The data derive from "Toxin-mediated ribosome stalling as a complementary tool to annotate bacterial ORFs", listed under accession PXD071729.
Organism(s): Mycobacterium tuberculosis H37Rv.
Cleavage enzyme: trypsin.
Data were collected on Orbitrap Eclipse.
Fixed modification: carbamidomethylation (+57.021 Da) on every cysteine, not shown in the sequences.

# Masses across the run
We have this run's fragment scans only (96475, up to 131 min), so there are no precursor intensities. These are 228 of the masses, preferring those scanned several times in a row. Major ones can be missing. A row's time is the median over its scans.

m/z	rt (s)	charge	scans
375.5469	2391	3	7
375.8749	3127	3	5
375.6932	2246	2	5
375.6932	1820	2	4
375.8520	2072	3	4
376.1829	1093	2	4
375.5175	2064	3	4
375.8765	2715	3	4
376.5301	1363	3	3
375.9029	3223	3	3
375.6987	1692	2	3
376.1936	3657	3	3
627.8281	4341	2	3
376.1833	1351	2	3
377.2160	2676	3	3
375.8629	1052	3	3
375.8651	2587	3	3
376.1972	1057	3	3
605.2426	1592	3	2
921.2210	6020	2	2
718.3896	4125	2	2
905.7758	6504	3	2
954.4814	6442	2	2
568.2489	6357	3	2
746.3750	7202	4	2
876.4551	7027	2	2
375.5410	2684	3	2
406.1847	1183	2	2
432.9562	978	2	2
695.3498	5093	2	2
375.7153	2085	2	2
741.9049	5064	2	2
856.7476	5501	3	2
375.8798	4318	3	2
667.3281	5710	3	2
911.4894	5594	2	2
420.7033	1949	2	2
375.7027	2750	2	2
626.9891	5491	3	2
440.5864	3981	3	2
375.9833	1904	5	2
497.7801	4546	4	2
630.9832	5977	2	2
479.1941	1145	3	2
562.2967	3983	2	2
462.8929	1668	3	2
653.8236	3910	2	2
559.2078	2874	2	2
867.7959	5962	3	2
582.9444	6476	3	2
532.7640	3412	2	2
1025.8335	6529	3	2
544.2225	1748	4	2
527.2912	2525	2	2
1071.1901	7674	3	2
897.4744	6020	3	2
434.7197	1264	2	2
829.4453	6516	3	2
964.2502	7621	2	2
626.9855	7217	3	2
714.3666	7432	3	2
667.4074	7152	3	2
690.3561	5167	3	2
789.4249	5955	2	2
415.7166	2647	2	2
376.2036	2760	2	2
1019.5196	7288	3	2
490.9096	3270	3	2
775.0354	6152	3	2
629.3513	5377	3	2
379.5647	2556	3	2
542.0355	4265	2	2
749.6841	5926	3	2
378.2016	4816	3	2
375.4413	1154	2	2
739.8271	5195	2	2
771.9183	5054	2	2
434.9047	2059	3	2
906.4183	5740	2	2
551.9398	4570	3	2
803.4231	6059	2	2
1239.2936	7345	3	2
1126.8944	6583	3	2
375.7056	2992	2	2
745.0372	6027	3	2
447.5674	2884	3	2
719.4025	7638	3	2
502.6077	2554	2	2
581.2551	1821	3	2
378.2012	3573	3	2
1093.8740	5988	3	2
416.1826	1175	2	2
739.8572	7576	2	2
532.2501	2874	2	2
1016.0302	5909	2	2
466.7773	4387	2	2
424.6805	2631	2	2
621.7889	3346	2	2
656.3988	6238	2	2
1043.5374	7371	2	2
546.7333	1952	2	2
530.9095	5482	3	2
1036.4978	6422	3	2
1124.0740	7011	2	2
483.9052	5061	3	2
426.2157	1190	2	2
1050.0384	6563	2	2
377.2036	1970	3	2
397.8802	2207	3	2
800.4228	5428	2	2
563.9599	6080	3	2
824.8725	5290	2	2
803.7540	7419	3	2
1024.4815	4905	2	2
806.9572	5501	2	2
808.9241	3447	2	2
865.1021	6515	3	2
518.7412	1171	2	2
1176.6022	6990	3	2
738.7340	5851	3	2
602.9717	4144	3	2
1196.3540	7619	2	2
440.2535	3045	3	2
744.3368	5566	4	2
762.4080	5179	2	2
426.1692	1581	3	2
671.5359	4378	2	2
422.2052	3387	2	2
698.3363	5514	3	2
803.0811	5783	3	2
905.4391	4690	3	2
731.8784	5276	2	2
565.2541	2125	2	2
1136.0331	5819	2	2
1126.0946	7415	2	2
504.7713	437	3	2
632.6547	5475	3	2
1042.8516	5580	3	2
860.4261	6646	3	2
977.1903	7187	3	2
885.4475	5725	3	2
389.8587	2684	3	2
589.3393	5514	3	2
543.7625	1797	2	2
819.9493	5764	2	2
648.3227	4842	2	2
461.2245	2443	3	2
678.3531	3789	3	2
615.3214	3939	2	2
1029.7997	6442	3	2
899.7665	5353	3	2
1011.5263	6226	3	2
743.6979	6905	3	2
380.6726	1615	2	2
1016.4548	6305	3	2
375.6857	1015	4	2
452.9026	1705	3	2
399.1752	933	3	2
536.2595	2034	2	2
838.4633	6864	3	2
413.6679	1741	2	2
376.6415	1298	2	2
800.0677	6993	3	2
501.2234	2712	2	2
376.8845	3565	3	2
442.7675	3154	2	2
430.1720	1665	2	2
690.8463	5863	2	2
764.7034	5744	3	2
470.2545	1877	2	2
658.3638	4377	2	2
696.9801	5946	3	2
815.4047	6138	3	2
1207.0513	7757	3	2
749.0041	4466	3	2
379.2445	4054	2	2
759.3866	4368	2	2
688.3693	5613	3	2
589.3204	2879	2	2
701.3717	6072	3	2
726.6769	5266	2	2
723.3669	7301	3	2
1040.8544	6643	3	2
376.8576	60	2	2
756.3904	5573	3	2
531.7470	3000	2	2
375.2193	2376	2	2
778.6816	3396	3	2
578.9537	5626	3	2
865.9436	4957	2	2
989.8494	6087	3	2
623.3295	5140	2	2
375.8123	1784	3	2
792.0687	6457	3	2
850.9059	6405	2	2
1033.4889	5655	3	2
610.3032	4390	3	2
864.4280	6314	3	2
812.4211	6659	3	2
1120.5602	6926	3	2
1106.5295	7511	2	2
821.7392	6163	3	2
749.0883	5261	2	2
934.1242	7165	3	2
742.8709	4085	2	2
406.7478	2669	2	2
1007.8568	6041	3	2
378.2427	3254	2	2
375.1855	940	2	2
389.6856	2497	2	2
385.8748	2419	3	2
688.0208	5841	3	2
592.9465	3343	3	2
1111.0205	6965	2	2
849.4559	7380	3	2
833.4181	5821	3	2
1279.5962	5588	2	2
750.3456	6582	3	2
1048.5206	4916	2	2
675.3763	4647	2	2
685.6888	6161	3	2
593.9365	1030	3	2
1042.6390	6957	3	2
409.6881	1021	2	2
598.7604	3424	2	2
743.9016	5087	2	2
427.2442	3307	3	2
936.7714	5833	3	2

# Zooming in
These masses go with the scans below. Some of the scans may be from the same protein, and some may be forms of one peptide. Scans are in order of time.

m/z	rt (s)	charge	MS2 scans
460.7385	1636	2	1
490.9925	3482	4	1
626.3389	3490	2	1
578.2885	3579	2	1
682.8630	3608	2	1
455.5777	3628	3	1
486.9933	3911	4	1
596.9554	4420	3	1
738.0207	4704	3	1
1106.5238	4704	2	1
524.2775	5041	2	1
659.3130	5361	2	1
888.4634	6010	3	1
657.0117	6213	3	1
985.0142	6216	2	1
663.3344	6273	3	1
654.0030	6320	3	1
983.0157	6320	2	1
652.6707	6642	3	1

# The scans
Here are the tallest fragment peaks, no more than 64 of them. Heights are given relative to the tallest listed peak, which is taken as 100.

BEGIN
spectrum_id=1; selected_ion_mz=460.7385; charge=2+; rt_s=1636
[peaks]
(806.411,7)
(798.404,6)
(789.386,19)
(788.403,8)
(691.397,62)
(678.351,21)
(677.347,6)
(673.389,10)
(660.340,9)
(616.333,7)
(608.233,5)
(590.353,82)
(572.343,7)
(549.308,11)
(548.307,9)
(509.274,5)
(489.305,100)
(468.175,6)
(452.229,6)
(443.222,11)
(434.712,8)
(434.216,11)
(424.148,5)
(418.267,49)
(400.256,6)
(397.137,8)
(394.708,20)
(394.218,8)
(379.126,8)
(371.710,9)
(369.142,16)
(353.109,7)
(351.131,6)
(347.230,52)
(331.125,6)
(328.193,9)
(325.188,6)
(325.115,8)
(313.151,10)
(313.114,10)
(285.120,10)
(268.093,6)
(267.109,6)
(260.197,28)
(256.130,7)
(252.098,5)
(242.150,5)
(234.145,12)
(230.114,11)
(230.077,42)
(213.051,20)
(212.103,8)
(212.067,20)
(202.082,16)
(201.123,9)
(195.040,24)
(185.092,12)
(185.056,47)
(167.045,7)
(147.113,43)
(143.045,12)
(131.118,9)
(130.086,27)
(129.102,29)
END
Assigned peaks:
| m/z | ion |
|---|---|
| 129.10 | y1-H2O |
| 130.09 | y1-NH3 |
| 147.11 | y1 |
| 201.12 | y4-NH3++ |
| 202.08 | a2 |
| 212.07 | b2-H2O |
| 212.10 | int. AAS-H2O |
| 213.05 | b2-NH3 |
| 230.08 | b2 |
| 230.11 | int. AAS |
| 260.20 | y2 |
| 313.11 | b3-H2O |
| 331.13 | b3 |
| 347.23 | y3 |
| 394.22 | y8-H2O++ |
| 394.71 | y8-NH3++ |
| 400.26 | y4-H2O |
| 418.27 | y4 |
| 452.23 | parent-NH3++ |
| 489.31 | y5 |
| 572.34 | y6-H2O |
| 590.35 | y6 |
| 673.39 | y7-H2O |
| 691.40 | y7 |
Proposed peptide: DNTTAASLK (confidence 99%)

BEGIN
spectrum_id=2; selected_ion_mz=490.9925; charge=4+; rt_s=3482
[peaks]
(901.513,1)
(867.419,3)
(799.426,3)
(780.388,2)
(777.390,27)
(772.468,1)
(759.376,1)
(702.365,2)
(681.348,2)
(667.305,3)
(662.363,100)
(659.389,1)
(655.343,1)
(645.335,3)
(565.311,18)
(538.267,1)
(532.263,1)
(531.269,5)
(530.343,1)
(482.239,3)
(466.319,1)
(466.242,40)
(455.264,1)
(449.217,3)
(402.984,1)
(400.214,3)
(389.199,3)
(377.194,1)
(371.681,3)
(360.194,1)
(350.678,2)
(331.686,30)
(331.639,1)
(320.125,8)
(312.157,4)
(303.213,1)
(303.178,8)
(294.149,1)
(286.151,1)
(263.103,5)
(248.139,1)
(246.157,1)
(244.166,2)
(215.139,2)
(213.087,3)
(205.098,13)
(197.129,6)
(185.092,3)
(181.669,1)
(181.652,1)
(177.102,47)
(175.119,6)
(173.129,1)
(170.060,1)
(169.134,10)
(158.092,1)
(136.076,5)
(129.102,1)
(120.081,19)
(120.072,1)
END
Assigned peaks:
| m/z | ion |
|---|---|
| 136.08 | imm(Y) |
| 158.09 | y1-NH3 |
| 175.12 | y1 |
| 286.15 | y4-NH3++ |
| 377.19 | b3 |
| 400.21 | y6++ |
| 449.22 | y7-NH3++ |
| 531.27 | b5 |
| 702.37 | y5 |
| 799.43 | y6 |
Proposed peptide: RYGPGM(ox)GQALDPNYHLR (confidence 60%)
Probably mixed in: YSSAYELEGAVKR, 3+, precursor 491.58. Ions: y2 303.21, y5 530.34, y6 659.39, y7 772.47, y8 901.51

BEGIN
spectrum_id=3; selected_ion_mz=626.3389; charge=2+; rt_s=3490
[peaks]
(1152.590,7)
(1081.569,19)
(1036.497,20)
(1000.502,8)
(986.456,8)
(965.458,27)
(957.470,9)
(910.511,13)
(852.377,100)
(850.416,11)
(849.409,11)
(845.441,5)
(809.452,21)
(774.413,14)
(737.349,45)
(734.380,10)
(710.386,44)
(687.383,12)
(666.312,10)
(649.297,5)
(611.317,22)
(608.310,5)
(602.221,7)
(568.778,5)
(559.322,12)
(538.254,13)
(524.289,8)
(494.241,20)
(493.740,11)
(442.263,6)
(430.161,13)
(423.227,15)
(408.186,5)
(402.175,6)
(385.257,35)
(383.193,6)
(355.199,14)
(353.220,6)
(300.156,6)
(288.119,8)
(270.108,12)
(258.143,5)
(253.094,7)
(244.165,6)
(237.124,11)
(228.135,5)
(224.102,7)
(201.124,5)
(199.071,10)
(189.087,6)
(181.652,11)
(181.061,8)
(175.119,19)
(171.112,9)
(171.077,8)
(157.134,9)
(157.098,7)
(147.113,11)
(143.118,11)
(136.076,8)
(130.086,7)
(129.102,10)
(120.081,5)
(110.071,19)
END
Assigned peaks:
| m/z | ion |
|---|---|
| 136.08 | imm(Y) |
| 143.12 | a2 |
| 171.11 | b2 |
| 175.12 | y1 |
| 228.14 | b3 |
| 524.29 | y4 |
| 611.32 | y5 |
| 710.39 | y6 |
| 809.45 | y7 |
| 910.51 | y8 |
| 1081.57 | y10 |
| 1152.59 | y11 |
Proposed peptide: VAGNTVVSSVYR (confidence 99%)
Probably mixed in: TYHDSFDPIR, 2+, precursor 625.79. Ions: y3 385.26, b3 402.18, y6 734.38, y7 849.41

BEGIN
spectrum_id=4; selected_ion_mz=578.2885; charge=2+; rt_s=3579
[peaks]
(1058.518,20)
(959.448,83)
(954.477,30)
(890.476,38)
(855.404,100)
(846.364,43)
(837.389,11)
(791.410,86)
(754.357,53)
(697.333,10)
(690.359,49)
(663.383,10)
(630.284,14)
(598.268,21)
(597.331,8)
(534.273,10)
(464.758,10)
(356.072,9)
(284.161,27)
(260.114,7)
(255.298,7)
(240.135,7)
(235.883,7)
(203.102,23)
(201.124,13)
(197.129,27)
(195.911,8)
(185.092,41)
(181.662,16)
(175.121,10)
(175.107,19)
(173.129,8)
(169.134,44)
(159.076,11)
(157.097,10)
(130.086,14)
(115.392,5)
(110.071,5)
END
Assigned peaks:
| m/z | ion |
|---|---|
| 169.13 | a2 |
| 175.12 | y1 |
| 197.13 | b2 |
| 630.28 | y4 |
| 846.36 | y6 |
| 959.45 | y7 |
| 1058.52 | y8 |
Proposed peptide: PVLSEEYYR (confidence 99%)

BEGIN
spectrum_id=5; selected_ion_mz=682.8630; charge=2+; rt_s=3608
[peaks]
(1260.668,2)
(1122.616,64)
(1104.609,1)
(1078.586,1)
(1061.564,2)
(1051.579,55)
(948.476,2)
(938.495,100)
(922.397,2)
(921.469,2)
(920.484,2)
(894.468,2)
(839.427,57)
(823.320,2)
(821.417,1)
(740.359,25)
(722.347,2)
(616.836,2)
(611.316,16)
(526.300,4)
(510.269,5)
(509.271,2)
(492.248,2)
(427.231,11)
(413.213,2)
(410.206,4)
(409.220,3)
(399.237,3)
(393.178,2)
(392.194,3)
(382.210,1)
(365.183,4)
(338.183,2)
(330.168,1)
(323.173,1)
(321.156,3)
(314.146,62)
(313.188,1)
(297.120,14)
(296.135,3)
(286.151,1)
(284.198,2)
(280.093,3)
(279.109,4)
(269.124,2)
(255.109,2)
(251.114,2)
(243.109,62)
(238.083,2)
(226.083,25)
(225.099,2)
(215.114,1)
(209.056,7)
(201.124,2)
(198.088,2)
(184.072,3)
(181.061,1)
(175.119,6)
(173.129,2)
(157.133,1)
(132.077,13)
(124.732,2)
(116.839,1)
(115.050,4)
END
Assigned peaks:
| m/z | ion |
|---|---|
| 175.12 | y1 |
| 215.11 | a2 |
| 225.10 | b2-H2O |
| 226.08 | b2-NH3 |
| 243.11 | b2 |
| 284.20 | int. AIV |
| 286.15 | a3 |
| 296.14 | b3-H2O |
| 297.12 | b3-NH3 |
| 313.19 | int. QAI |
| 314.15 | b3 |
| 321.16 | y2-NH3 |
| 330.17 | int. VET |
| 338.18 | y2 |
| 392.19 | y3-NH3 |
| 399.24 | a4 |
| 409.22 | y3 |
| 410.21 | b4-NH3 |
| 427.23 | b4 |
| 509.27 | b5-NH3 |
| 510.27 | y4 |
| 526.30 | b5 |
| 611.32 | y5 |
| 616.84 | y11-H2O++ |
| 722.35 | y6-H2O |
| 740.36 | y6 |
| 821.42 | y7-H2O |
| 839.43 | y7 |
| 920.48 | y8-H2O |
| 921.47 | y8-NH3 |
| 938.50 | y8 |
| 1051.58 | y9 |
| 1104.61 | y10-H2O |
| 1122.62 | y10 |
Proposed peptide: NQAIVVETTAYR (confidence 99%)

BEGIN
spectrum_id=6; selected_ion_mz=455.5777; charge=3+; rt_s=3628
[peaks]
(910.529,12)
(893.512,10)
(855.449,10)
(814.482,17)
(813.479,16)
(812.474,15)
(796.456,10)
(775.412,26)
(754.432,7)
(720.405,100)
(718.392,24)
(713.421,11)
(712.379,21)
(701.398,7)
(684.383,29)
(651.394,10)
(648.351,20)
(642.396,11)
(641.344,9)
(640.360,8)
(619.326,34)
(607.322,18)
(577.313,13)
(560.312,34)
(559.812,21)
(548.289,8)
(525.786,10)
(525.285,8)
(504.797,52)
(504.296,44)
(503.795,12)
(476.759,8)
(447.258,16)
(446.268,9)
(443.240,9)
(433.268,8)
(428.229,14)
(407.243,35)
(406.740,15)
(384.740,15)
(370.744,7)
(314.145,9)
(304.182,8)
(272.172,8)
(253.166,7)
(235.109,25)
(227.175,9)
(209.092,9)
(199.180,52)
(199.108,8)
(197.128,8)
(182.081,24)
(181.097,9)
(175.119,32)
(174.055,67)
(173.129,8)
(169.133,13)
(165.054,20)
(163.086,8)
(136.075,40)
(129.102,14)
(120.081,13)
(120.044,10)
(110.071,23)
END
Assigned peaks:
| m/z | ion |
|---|---|
| 136.08 | imm(Y) |
| 175.12 | y1 |
| 314.15 | b3 |
| 855.45 | b8 |
Proposed peptide: NQAIVVETTAYR (confidence 90%)

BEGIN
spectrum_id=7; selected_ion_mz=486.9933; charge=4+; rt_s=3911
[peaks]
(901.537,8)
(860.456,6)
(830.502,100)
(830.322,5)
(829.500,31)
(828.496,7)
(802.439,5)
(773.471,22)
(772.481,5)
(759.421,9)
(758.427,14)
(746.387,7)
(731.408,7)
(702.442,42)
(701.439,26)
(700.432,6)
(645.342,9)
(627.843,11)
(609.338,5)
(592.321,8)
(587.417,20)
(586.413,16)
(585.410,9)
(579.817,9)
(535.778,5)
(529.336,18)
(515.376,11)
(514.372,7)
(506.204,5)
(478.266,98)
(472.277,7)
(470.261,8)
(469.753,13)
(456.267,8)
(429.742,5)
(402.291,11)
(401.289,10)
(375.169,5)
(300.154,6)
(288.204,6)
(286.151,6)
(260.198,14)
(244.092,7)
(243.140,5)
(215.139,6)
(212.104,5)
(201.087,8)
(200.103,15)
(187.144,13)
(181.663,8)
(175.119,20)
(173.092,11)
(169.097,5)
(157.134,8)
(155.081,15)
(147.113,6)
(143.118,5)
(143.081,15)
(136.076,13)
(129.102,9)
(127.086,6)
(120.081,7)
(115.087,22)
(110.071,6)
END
Assigned peaks:
| m/z | ion |
|---|---|
| 110.07 | imm(H) |
| 136.08 | imm(Y) |
| 175.12 | y1 |
| 212.10 | int. GPG |
| 300.15 | int. ALD |
| 375.17 | b4 |
| 429.74 | y6++ |
| 469.75 | y7-NH3++ |
| 478.27 | y7++ |
| 506.20 | b5 |
| 535.78 | y8++ |
| 592.32 | y9++ |
| 627.84 | y10++ |
Proposed peptide: YGPGMGQALDPNYHLRR (confidence 99%)
Probably mixed in: AAGADALIIR, 2+, precursor 485.79. Ions: b2 143.08, b3 200.10, y2 288.20, y3 401.29, y4 514.37, y5 585.41, y6 700.43, y8 828.50

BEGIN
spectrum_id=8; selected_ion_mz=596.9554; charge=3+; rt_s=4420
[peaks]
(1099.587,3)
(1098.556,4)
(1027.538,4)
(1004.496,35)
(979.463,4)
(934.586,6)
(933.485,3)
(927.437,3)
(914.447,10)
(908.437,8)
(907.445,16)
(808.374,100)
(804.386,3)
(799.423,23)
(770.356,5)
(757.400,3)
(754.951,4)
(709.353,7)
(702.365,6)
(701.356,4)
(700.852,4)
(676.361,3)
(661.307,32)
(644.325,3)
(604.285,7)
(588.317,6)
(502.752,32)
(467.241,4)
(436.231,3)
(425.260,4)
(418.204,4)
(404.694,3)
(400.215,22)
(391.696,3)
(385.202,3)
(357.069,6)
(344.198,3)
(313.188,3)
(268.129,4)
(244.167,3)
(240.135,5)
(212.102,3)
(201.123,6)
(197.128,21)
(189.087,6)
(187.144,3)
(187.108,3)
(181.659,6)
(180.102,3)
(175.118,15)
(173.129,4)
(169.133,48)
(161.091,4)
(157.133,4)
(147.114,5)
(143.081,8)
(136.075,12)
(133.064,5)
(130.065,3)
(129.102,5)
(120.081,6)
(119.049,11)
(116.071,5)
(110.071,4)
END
Assigned peaks:
| m/z | ion |
|---|---|
| 110.07 | imm(H) |
| 136.08 | imm(Y) |
| 175.12 | y1 |
| 391.70 | y6-NH3++ |
| 400.22 | y6++ |
| 425.26 | y3 |
| 588.32 | y4 |
| 702.37 | y5 |
| 799.42 | y6 |
| 804.39 | y15-H2O++ |
| 914.45 | y7 |
| 1027.54 | y8 |
| 1098.56 | y9 |
Proposed peptide: YGPGMGQALDPNYHLR (confidence 99%)
Probably mixed in: STPVFGWQDR, 2+, precursor 596.79. Ions: b2 189.09, y3 418.20, y4 604.29, y5 661.31, y6 808.37, y7 907.45, y8 1004.50

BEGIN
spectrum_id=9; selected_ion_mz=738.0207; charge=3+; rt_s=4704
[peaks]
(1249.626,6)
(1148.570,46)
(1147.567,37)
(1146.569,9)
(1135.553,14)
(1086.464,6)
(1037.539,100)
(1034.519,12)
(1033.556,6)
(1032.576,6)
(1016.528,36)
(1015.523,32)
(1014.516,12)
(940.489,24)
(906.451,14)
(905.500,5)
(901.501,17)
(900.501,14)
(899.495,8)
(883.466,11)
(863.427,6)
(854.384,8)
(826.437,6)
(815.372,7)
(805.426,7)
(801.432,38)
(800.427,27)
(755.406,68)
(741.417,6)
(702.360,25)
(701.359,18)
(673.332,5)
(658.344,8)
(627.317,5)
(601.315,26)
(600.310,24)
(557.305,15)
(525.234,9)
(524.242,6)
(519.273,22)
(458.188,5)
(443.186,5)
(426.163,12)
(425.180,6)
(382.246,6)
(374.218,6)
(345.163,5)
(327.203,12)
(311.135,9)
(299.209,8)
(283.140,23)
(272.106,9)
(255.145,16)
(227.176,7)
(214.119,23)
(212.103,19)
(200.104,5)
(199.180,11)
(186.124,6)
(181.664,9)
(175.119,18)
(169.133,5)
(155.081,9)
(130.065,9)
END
Assigned peaks:
| m/z | ion |
|---|---|
| 175.12 | y1 |
| 200.10 | b2 |
| 212.10 | int. PGG |
| 283.14 | int. APGG |
| 311.14 | b3-NH3 |
| 425.18 | b4-H2O |
| 426.16 | b4-NH3 |
| 443.19 | b4 |
| 519.27 | y11++ |
| 524.24 | b5-H2O |
| 525.23 | b5-NH3 |
| 557.31 | y5 |
| 658.34 | y6 |
| 755.41 | y7 |
| 815.37 | b7 |
| 826.44 | y8 |
| 854.38 | b8-H2O |
| 883.47 | y9 |
| 940.49 | y10 |
| 1037.54 | y11 |
| 1086.46 | b10-H2O |
Proposed peptide: QAQDVSWGMTAPGGAPTPVADR (confidence 99%)

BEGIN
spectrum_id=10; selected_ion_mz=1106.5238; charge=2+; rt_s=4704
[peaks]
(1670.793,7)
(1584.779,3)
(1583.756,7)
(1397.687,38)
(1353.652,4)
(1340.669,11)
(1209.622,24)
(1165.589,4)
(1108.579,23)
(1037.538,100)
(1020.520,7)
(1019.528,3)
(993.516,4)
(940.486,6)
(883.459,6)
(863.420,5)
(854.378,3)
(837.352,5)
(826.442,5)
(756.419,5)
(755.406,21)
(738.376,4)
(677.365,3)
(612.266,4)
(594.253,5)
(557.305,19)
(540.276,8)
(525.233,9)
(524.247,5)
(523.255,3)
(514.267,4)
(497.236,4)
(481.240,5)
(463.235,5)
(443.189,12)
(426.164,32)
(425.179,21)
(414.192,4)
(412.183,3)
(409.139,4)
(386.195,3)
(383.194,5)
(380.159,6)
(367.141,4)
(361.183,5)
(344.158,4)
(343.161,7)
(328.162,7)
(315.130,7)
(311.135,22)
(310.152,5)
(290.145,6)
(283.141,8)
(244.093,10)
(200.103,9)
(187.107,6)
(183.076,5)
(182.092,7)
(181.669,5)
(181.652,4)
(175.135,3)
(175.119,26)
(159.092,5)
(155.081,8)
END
Same neutral mass as scan 9, at another charge and at about the same time. The peaks in common include scan 9's b4, y1, y5, y7, y8, y9, y10 and y11.
Assigned peaks:
| m/z | ion |
|---|---|
| 155.08 | int. PG |
| 159.09 | imm(W) |
| 175.12 | y1 |
| 182.09 | b2-H2O |
| 183.08 | b2-NH3 |
| 187.11 | int. VS |
| 200.10 | b2 |
| 244.09 | int. QD |
| 283.14 | int. APGG |
| 290.15 | y2 |
| 310.15 | b3-H2O |
| 311.14 | b3-NH3 |
| 315.13 | int. AQD |
| 328.16 | b3 |
| 343.16 | int. QDV |
| 344.16 | y3-NH3 |
| 361.18 | y3 |
| 383.19 | int. PVAD |
| 425.18 | b4-H2O |
| 426.16 | b4-NH3 |
| 443.19 | b4 |
| 481.24 | int. PGGAPT |
| 524.25 | b5-H2O |
| 525.23 | b5-NH3 |
| 540.28 | y5-NH3 |
| 557.31 | y5 |
| 612.27 | b6-NH3 |
| 738.38 | y7-NH3 |
| 755.41 | y7 |
| 826.44 | y8 |
| 854.38 | b8-H2O |
| 883.46 | y9 |
| 940.49 | y10 |
| 1019.53 | y11-H2O |
| 1020.52 | y11-NH3 |
| 1037.54 | y11 |
| 1108.58 | y12 |
| 1209.62 | y13 |
| 1340.67 | y14 |
| 1397.69 | y15 |
| 1583.76 | y16 |
| 1670.79 | y17 |
Proposed peptide: QAQDVSWGMTAPGGAPTPVADR (confidence 99%)

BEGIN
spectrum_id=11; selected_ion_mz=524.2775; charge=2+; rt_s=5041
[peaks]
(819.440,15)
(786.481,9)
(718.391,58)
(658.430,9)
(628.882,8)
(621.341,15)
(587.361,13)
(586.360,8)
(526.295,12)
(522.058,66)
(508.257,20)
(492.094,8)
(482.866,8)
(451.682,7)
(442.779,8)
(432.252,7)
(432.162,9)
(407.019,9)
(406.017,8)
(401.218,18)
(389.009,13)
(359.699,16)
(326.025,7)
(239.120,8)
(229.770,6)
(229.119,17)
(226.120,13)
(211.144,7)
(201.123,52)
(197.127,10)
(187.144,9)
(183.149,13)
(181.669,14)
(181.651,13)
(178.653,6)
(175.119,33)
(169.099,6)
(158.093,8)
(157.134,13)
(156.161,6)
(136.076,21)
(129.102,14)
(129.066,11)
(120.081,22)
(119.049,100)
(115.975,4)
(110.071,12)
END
Assigned peaks:
| m/z | ion |
|---|---|
| 120.08 | imm(F) |
| 158.09 | y1-NH3 |
| 175.12 | y1 |
| 201.12 | a2 |
| 229.12 | b2 |
| 359.70 | y6++ |
| 401.22 | y7-H2O++ |
| 508.26 | y4 |
| 621.34 | y5 |
| 718.39 | y6 |
| 819.44 | y7 |
Proposed peptide: DLTPLFADR (confidence 99%)

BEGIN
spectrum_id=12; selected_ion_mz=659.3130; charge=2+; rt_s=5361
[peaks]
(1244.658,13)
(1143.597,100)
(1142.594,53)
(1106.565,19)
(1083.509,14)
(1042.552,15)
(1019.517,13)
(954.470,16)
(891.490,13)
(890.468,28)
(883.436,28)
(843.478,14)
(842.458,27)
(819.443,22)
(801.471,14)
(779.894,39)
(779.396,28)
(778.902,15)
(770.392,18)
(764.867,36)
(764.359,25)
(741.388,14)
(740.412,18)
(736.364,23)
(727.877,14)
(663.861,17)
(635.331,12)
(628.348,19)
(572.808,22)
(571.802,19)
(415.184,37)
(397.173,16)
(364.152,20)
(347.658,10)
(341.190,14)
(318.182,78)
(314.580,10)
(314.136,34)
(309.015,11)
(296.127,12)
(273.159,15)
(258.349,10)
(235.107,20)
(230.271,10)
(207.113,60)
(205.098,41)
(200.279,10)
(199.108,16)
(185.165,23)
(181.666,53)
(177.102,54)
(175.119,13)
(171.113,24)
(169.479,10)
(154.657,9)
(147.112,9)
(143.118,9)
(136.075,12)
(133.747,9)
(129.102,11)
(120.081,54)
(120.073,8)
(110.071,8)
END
Assigned peaks:
| m/z | ion |
|---|---|
| 120.08 | imm(F) |
| 175.12 | y1 |
| 207.11 | a2 |
| 235.11 | b2 |
| 364.15 | b3 |
| 736.36 | y6 |
| 883.44 | y7 |
| 890.47 | y8-CH4SO |
| 954.47 | y8 |
| 1019.52 | y9-CH4SO |
| 1083.51 | y9 |
Proposed peptide: SFEAFTDVVM(ox)R (confidence 99%)

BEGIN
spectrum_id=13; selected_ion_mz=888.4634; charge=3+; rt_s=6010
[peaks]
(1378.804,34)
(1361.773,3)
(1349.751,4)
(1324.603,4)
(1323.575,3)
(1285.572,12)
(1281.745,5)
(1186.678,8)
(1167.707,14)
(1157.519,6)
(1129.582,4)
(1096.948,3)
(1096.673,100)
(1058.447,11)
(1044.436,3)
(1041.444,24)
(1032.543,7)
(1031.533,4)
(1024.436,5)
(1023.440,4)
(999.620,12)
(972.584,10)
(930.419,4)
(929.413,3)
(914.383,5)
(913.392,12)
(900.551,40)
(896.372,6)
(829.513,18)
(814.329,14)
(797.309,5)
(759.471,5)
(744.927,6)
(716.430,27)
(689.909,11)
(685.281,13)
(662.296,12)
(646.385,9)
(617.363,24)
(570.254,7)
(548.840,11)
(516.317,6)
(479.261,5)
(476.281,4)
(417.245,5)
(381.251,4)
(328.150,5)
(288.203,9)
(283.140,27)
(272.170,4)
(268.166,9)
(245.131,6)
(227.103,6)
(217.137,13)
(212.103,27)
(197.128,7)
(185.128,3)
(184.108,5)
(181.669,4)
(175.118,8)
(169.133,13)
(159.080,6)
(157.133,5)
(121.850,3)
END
Assigned peaks:
| m/z | ion |
|---|---|
| 169.13 | int. PV-CO |
| 175.12 | y1 |
| 184.11 | int. PN-CO |
| 197.13 | int. PV |
| 212.10 | int. PN |
| 217.14 | a2 |
| 227.10 | int. PE |
| 245.13 | b2 |
| 268.17 | int. APV |
| 283.14 | int. PNA |
| 288.20 | y2 |
| 328.15 | int. PET |
| 381.25 | int. PVAL |
| 417.25 | y3 |
| 479.26 | int. PNAPV |
| 516.32 | y4 |
| 548.84 | y10++ |
| 570.25 | int. PETNQ |
| 617.36 | y5 |
| 685.28 | int. PETNQD |
| 689.91 | y13++ |
| 716.43 | y6 |
| 744.93 | y14-H2O++ |
| 829.51 | y7 |
| 900.55 | y8 |
| 929.41 | b8 |
| 999.62 | y9 |
| 1058.45 | b9 |
| 1096.67 | y10 |
| 1157.52 | b10 |
| 1167.71 | y11 |
| 1281.75 | y12 |
| 1285.57 | b11 |
| 1361.77 | y13-NH3 |
| 1378.80 | y13 |
Proposed peptide: MLPETNQDEVQPNAPVALVTVEIR (confidence 99%)
Probably mixed in: AIENYDVNVIGITLSR, 2+, precursor 888.98. Ions: b2 185.13, y4 476.28, y6 646.39, y7 759.47, y9 972.58, y11 1186.68, y12 1349.75

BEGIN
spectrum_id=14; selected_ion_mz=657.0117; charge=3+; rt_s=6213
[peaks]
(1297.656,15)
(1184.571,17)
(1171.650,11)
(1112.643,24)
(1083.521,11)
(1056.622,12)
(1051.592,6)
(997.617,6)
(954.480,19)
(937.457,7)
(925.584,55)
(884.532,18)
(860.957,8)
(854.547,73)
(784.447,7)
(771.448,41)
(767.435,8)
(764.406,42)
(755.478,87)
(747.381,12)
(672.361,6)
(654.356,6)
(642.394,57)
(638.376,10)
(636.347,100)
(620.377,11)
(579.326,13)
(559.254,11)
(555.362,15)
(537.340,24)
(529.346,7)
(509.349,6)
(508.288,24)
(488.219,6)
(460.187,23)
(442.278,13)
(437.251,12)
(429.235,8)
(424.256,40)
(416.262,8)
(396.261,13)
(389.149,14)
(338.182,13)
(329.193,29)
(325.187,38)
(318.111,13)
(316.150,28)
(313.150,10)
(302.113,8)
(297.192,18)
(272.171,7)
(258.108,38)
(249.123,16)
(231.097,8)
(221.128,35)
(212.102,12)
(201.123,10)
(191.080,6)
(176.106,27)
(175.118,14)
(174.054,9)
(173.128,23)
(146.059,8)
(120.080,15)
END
Assigned peaks:
| m/z | ion |
|---|---|
| 120.08 | imm(F) |
| 175.12 | y1 |
| 212.10 | int. PGG |
| 221.13 | a2 |
| 249.12 | b2 |
| 313.15 | int. TPGG |
| 325.19 | int. PGGL |
| 338.18 | y2 |
| 424.26 | int. PGGLV |
| 437.25 | y3 |
| 508.29 | y4 |
| 537.34 | int. PGGLVL |
| 579.33 | y5 |
| 636.35 | y6 |
| 654.36 | b7-H2O |
| 747.38 | y7-NH3 |
| 764.41 | y7 |
| 860.96 | y16++ |
| 937.46 | y8-NH3 |
| 954.48 | y8 |
| 1083.52 | y9 |
| 1184.57 | y10 |
| 1297.66 | y11 |
Proposed peptide: FTPGGLVLTEW(kyn)QGAAVYR (confidence 90%)

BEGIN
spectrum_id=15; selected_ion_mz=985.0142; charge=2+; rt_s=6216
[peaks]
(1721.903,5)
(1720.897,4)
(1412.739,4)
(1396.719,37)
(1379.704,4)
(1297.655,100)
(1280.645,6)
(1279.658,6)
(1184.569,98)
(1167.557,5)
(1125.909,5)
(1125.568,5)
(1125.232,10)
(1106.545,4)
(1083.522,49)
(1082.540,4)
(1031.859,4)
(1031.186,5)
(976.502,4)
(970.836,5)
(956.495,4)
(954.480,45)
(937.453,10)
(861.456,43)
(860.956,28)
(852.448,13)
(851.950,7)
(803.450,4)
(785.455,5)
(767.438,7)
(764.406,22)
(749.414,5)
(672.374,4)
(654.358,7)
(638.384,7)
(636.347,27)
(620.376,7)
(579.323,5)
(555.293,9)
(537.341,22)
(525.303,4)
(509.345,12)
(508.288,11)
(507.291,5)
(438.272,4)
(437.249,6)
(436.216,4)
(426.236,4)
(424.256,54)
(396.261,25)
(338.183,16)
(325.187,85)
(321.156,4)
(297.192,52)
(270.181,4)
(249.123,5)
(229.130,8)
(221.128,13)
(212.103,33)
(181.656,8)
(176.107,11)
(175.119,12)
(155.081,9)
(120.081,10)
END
The same neutral mass as scan 14, in a different charge state and at about the same time. Recurring here: that scan's y5, y6, y7, y8, y9, y10, y11 and y16++.
Assigned peaks:
| m/z | ion |
|---|---|
| 120.08 | imm(F) |
| 155.08 | int. PG |
| 175.12 | y1 |
| 212.10 | int. PGG |
| 221.13 | a2 |
| 249.12 | b2 |
| 270.18 | int. GLV |
| 321.16 | y2-NH3 |
| 325.19 | int. PGGL |
| 338.18 | y2 |
| 424.26 | int. PGGLV |
| 437.25 | y3 |
| 508.29 | y4 |
| 537.34 | int. PGGLVL |
| 555.29 | b6-H2O |
| 579.32 | y5 |
| 636.35 | y6 |
| 654.36 | b7-H2O |
| 672.37 | b7 |
| 764.41 | y7 |
| 767.44 | b8-H2O |
| 785.46 | b8 |
| 851.95 | y16-H2O++ |
| 852.45 | y16-NH3++ |
| 860.96 | y16++ |
| 861.46 | y16++ iso1 |
| 937.45 | y8-NH3 |
| 954.48 | y8 |
| 976.50 | parent-NH3++ |
| 1083.52 | y9 |
| 1184.57 | y10 |
| 1297.66 | y11 |
| 1379.70 | y12-NH3 |
| 1396.72 | y12 |
| 1720.90 | y16 |
| 1721.90 | y16 iso1 |
Proposed peptide: FTPGGLVLTEW(kyn)QGAAVYR (confidence 90%)

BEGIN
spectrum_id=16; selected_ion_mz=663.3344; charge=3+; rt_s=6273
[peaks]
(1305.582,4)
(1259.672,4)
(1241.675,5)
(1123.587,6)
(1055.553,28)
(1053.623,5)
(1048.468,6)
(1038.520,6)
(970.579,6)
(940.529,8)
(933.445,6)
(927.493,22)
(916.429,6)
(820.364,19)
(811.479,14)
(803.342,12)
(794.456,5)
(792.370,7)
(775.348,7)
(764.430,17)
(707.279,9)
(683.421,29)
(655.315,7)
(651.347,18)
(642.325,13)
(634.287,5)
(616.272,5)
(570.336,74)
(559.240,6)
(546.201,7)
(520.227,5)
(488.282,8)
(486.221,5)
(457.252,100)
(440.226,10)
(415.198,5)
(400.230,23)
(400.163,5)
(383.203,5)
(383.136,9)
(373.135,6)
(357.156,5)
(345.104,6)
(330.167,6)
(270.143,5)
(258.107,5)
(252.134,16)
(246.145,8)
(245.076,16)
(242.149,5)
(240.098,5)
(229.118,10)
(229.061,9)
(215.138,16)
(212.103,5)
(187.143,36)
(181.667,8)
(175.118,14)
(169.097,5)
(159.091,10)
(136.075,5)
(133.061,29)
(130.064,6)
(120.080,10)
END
Assigned peaks:
| m/z | ion |
|---|---|
| 159.09 | imm(W) |
| 175.12 | y1 |
| 187.14 | a2 |
| 215.14 | b2 |
| 229.12 | int. ID |
| 240.10 | int. EQ-H2O |
| 242.15 | int. QL |
| 245.08 | int. DE |
| 258.11 | int. EQ |
| 373.14 | int. DEQ |
| 383.20 | y3-NH3 |
| 400.23 | y3 |
| 415.20 | b3-H2O |
| 440.23 | y4-NH3 |
| 457.25 | y4 |
| 486.22 | int. IDEQ |
| 570.34 | y5 |
| 616.27 | b5-H2O |
| 634.29 | b5 |
| 683.42 | y6 |
| 792.37 | a6 |
| 794.46 | y7-NH3 |
| 803.34 | b6-NH3 |
| 811.48 | y7 |
| 820.36 | b6 |
| 916.43 | b7-NH3 |
| 933.45 | b7 |
| 940.53 | y8 |
| 1038.52 | y9-NH3 |
| 1048.47 | b8 |
| 1055.55 | y9 |
| 1305.58 | b10 |
Proposed peptide: ITW(diox)SNWIDEQLLGPQR (confidence 90%)

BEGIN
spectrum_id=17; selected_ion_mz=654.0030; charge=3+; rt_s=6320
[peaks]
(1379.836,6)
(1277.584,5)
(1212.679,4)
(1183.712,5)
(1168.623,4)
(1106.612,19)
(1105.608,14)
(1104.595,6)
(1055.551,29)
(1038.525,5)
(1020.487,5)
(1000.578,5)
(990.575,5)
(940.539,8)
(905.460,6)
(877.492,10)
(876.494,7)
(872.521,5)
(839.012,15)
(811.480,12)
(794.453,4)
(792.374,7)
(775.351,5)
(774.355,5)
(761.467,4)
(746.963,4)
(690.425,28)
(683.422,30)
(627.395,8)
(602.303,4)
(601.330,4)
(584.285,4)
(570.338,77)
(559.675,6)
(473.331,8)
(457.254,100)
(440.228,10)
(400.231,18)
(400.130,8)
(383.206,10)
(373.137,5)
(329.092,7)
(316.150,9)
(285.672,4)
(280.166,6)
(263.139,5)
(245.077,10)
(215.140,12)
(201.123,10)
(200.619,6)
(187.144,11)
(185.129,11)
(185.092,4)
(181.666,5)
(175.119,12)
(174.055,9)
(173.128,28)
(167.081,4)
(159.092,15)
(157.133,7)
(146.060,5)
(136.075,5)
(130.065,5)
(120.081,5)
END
Relative to scan 16, the neutral mass is about 27.99 Da lighter. Recurring here: that scan's y1, y3, y4, y5, y6, y7, y8 and y9. Shifted by that mass: that scan's b6 to 792.37, b7 to 905.46, b8 to 1020.49, b10 to 1277.58.
Assigned peaks:
| m/z | ion |
|---|---|
| 159.09 | imm(W) |
| 175.12 | y1 |
| 187.14 | a2 |
| 200.62 | y3++ |
| 215.14 | b2 |
| 245.08 | int. DE |
| 285.67 | y5++ |
| 373.14 | int. DEQ |
| 383.21 | b3-H2O |
| 400.23 | y3 |
| 440.23 | y4-NH3 |
| 457.25 | y4 |
| 570.34 | y5 |
| 584.29 | b5-H2O |
| 602.30 | b5 |
| 683.42 | y6 |
| 774.36 | b6-H2O |
| 775.35 | b6-NH3 |
| 792.37 | b6 |
| 794.45 | y7-NH3 |
| 811.48 | y7 |
| 905.46 | b7 |
| 940.54 | y8 |
| 1020.49 | b8 |
| 1038.53 | y9-NH3 |
| 1055.55 | y9 |
| 1168.62 | y10 |
| 1277.58 | b10 |
Proposed peptide: ITWSNW(kyn)IDEQLLGPQR (confidence 85%)

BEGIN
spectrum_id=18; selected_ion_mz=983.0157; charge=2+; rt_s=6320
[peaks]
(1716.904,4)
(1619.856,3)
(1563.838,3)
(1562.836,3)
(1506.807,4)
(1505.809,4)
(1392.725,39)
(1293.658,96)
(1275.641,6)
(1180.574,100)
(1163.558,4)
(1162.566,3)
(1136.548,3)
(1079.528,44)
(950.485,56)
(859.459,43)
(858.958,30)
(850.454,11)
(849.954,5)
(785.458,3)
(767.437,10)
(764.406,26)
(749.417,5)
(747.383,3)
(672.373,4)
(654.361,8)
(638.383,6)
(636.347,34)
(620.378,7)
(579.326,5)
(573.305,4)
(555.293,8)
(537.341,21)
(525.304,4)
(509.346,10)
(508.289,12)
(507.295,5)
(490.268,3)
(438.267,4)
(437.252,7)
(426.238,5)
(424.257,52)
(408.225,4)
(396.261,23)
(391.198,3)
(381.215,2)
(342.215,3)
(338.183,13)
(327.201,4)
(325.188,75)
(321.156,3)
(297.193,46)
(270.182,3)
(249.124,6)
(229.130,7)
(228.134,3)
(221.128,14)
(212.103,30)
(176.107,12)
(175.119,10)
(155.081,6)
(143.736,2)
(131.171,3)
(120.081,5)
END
Relative to scan 14, the neutral mass is about 4.00 Da lighter. Recurring here: that scan's b2, y1, y2, y3, y4, y5, y6 and y7. Moved by the same mass, divided by the ion's charge: that scan's y8 to 950.49, y9 to 1079.53, y10 to 1180.57, y11 to 1293.66, y16++ to 858.96.
Assigned peaks:
| m/z | ion |
|---|---|
| 120.08 | imm(F) |
| 155.08 | int. PG |
| 175.12 | y1 |
| 212.10 | int. PGG |
| 221.13 | a2 |
| 228.13 | int. GGL |
| 249.12 | b2 |
| 270.18 | int. GLV |
| 321.16 | y2-NH3 |
| 325.19 | int. PGGL |
| 327.20 | int. GGLV |
| 338.18 | y2 |
| 424.26 | int. PGGLV |
| 437.25 | y3 |
| 508.29 | y4 |
| 537.34 | int. PGGLVL |
| 555.29 | b6-H2O |
| 573.31 | b6 |
| 579.33 | y5 |
| 636.35 | y6 |
| 654.36 | b7-H2O |
| 672.37 | b7 |
| 747.38 | y7-NH3 |
| 764.41 | y7 |
| 785.46 | b8 |
| 849.95 | y16-H2O++ |
| 858.96 | y16++ |
| 859.46 | y16++ iso1 |
| 950.49 | y8 |
| 1079.53 | y9 |
| 1162.57 | y10-H2O |
| 1163.56 | y10-NH3 |
| 1180.57 | y10 |
| 1275.64 | y11-H2O |
| 1293.66 | y11 |
| 1392.73 | y12 |
| 1505.81 | y13 |
| 1506.81 | y13 iso1 |
| 1562.84 | y14 |
| 1563.84 | y14 iso1 |
| 1619.86 | y15 |
| 1716.90 | y16 |
Proposed peptide: FTPGGLVLTEWQGAAVYR (confidence 99%)

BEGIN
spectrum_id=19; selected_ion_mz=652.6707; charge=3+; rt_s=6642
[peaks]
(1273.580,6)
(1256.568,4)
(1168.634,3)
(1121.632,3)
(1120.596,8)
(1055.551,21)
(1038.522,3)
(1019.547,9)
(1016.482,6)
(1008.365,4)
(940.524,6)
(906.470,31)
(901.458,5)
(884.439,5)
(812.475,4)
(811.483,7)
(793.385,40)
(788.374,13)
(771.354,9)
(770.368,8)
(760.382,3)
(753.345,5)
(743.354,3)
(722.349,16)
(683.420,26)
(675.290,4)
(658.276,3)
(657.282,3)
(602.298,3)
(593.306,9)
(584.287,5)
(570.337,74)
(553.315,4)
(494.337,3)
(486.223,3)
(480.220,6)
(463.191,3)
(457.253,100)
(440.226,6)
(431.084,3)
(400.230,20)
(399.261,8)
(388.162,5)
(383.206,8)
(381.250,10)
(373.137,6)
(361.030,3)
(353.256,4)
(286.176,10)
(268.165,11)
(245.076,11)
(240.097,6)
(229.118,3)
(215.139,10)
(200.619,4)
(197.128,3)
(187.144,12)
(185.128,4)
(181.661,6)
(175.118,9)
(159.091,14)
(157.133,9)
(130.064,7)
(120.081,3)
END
Against scan 17, the neutral mass is about 4.00 Da lighter. Recurring here: scan 17's y3++, y4, y5, y6, y7, y8, y9 and y10. Moved by the same mass: that scan's b6 to 788.37, b7 to 901.46, b8 to 1016.48, b10 to 1273.58.
Assigned peaks:
| m/z | ion |
|---|---|
| 159.09 | imm(W) |
| 175.12 | y1 |
| 187.14 | a2 |
| 197.13 | b2-H2O |
| 200.62 | y3++ |
| 215.14 | b2 |
| 229.12 | int. ID |
| 245.08 | int. DE |
| 268.17 | int. LGP |
| 373.14 | int. DEQ |
| 381.25 | int. LLGP |
| 383.21 | b3-H2O |
| 388.16 | int. WSN |
| 400.23 | y3 |
| 440.23 | y4-NH3 |
| 457.25 | y4 |
| 486.22 | int. IDEQ |
| 553.32 | y5-NH3 |
| 570.34 | y5 |
| 584.29 | b5-H2O |
| 602.30 | b5 |
| 683.42 | y6 |
| 760.38 | a6 |
| 770.37 | b6-H2O |
| 771.35 | b6-NH3 |
| 788.37 | b6 |
| 811.48 | y7 |
| 884.44 | b7-NH3 |
| 901.46 | b7 |
| 940.52 | y8 |
| 1016.48 | b8 |
| 1038.52 | y9-NH3 |
| 1055.55 | y9 |
| 1168.63 | y10 |
| 1256.57 | b10-NH3 |
| 1273.58 | b10 |
Proposed peptide: ITWSNWIDEQLLGPQR (confidence 99%)

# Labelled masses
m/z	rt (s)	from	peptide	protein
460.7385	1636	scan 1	DNTTAASLK	Conserved protein (O53842)
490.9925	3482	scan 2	RYGPGM(ox)GQALDPNYHLR (uncertain)	Conserved protein (O53842), if the peptide is right
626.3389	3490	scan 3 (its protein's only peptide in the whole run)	VAGNTVVSSVYR	O-acyltransferase WSD1 C-terminal domain-containing protein (O06577) (rests on one peptide)
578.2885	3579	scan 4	PVLSEEYYR	apt
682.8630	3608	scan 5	NQAIVVETTAYR	Conserved protein (O53842)
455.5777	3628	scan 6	NQAIVVETTAYR	Conserved protein (O53842)
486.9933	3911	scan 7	YGPGMGQALDPNYHLRR	Conserved protein (O53842)
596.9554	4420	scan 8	YGPGMGQALDPNYHLR	Conserved protein (O53842)
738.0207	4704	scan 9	QAQDVSWGMTAPGGAPTPVADR	Conserved protein (O53842)
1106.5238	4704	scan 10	QAQDVSWGMTAPGGAPTPVADR	Conserved protein (O53842)
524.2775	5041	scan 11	DLTPLFADR	apt
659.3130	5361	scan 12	SFEAFTDVVM(ox)R	Conserved protein (O53842)
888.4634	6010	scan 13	MLPETNQDEVQPNAPVALVTVEIR	Conserved protein (O53842)
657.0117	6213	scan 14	FTPGGLVLTEW(kyn)QGAAVYR	Conserved protein (O53842)
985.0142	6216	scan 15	FTPGGLVLTEW(kyn)QGAAVYR	Conserved protein (O53842)
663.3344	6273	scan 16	ITW(diox)SNWIDEQLLGPQR	Conserved protein (O53842)
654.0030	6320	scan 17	ITWSNW(kyn)IDEQLLGPQR	Conserved protein (O53842)
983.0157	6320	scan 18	FTPGGLVLTEWQGAAVYR	Conserved protein (O53842)
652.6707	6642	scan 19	ITWSNWIDEQLLGPQR	Conserved protein (O53842)

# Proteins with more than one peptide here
- Scans 1, 5, 6, 7, 8, 9, 10, 12, 13, 14, 15, 16, 17, 18 and 19: 9 peptides of Conserved protein (Rv0831c, O53842). These scans cover residues 1-24, 52-73, 81-112, 147-180 and 192-208 of its 271 residues. Scan 2 may belong here too.
- Scans 4 and 11: 2 peptides of Adenine phosphoribosyltransferase (apt, P9WQ07). These scans cover residues 65-73 and 127-135 of its 212 residues.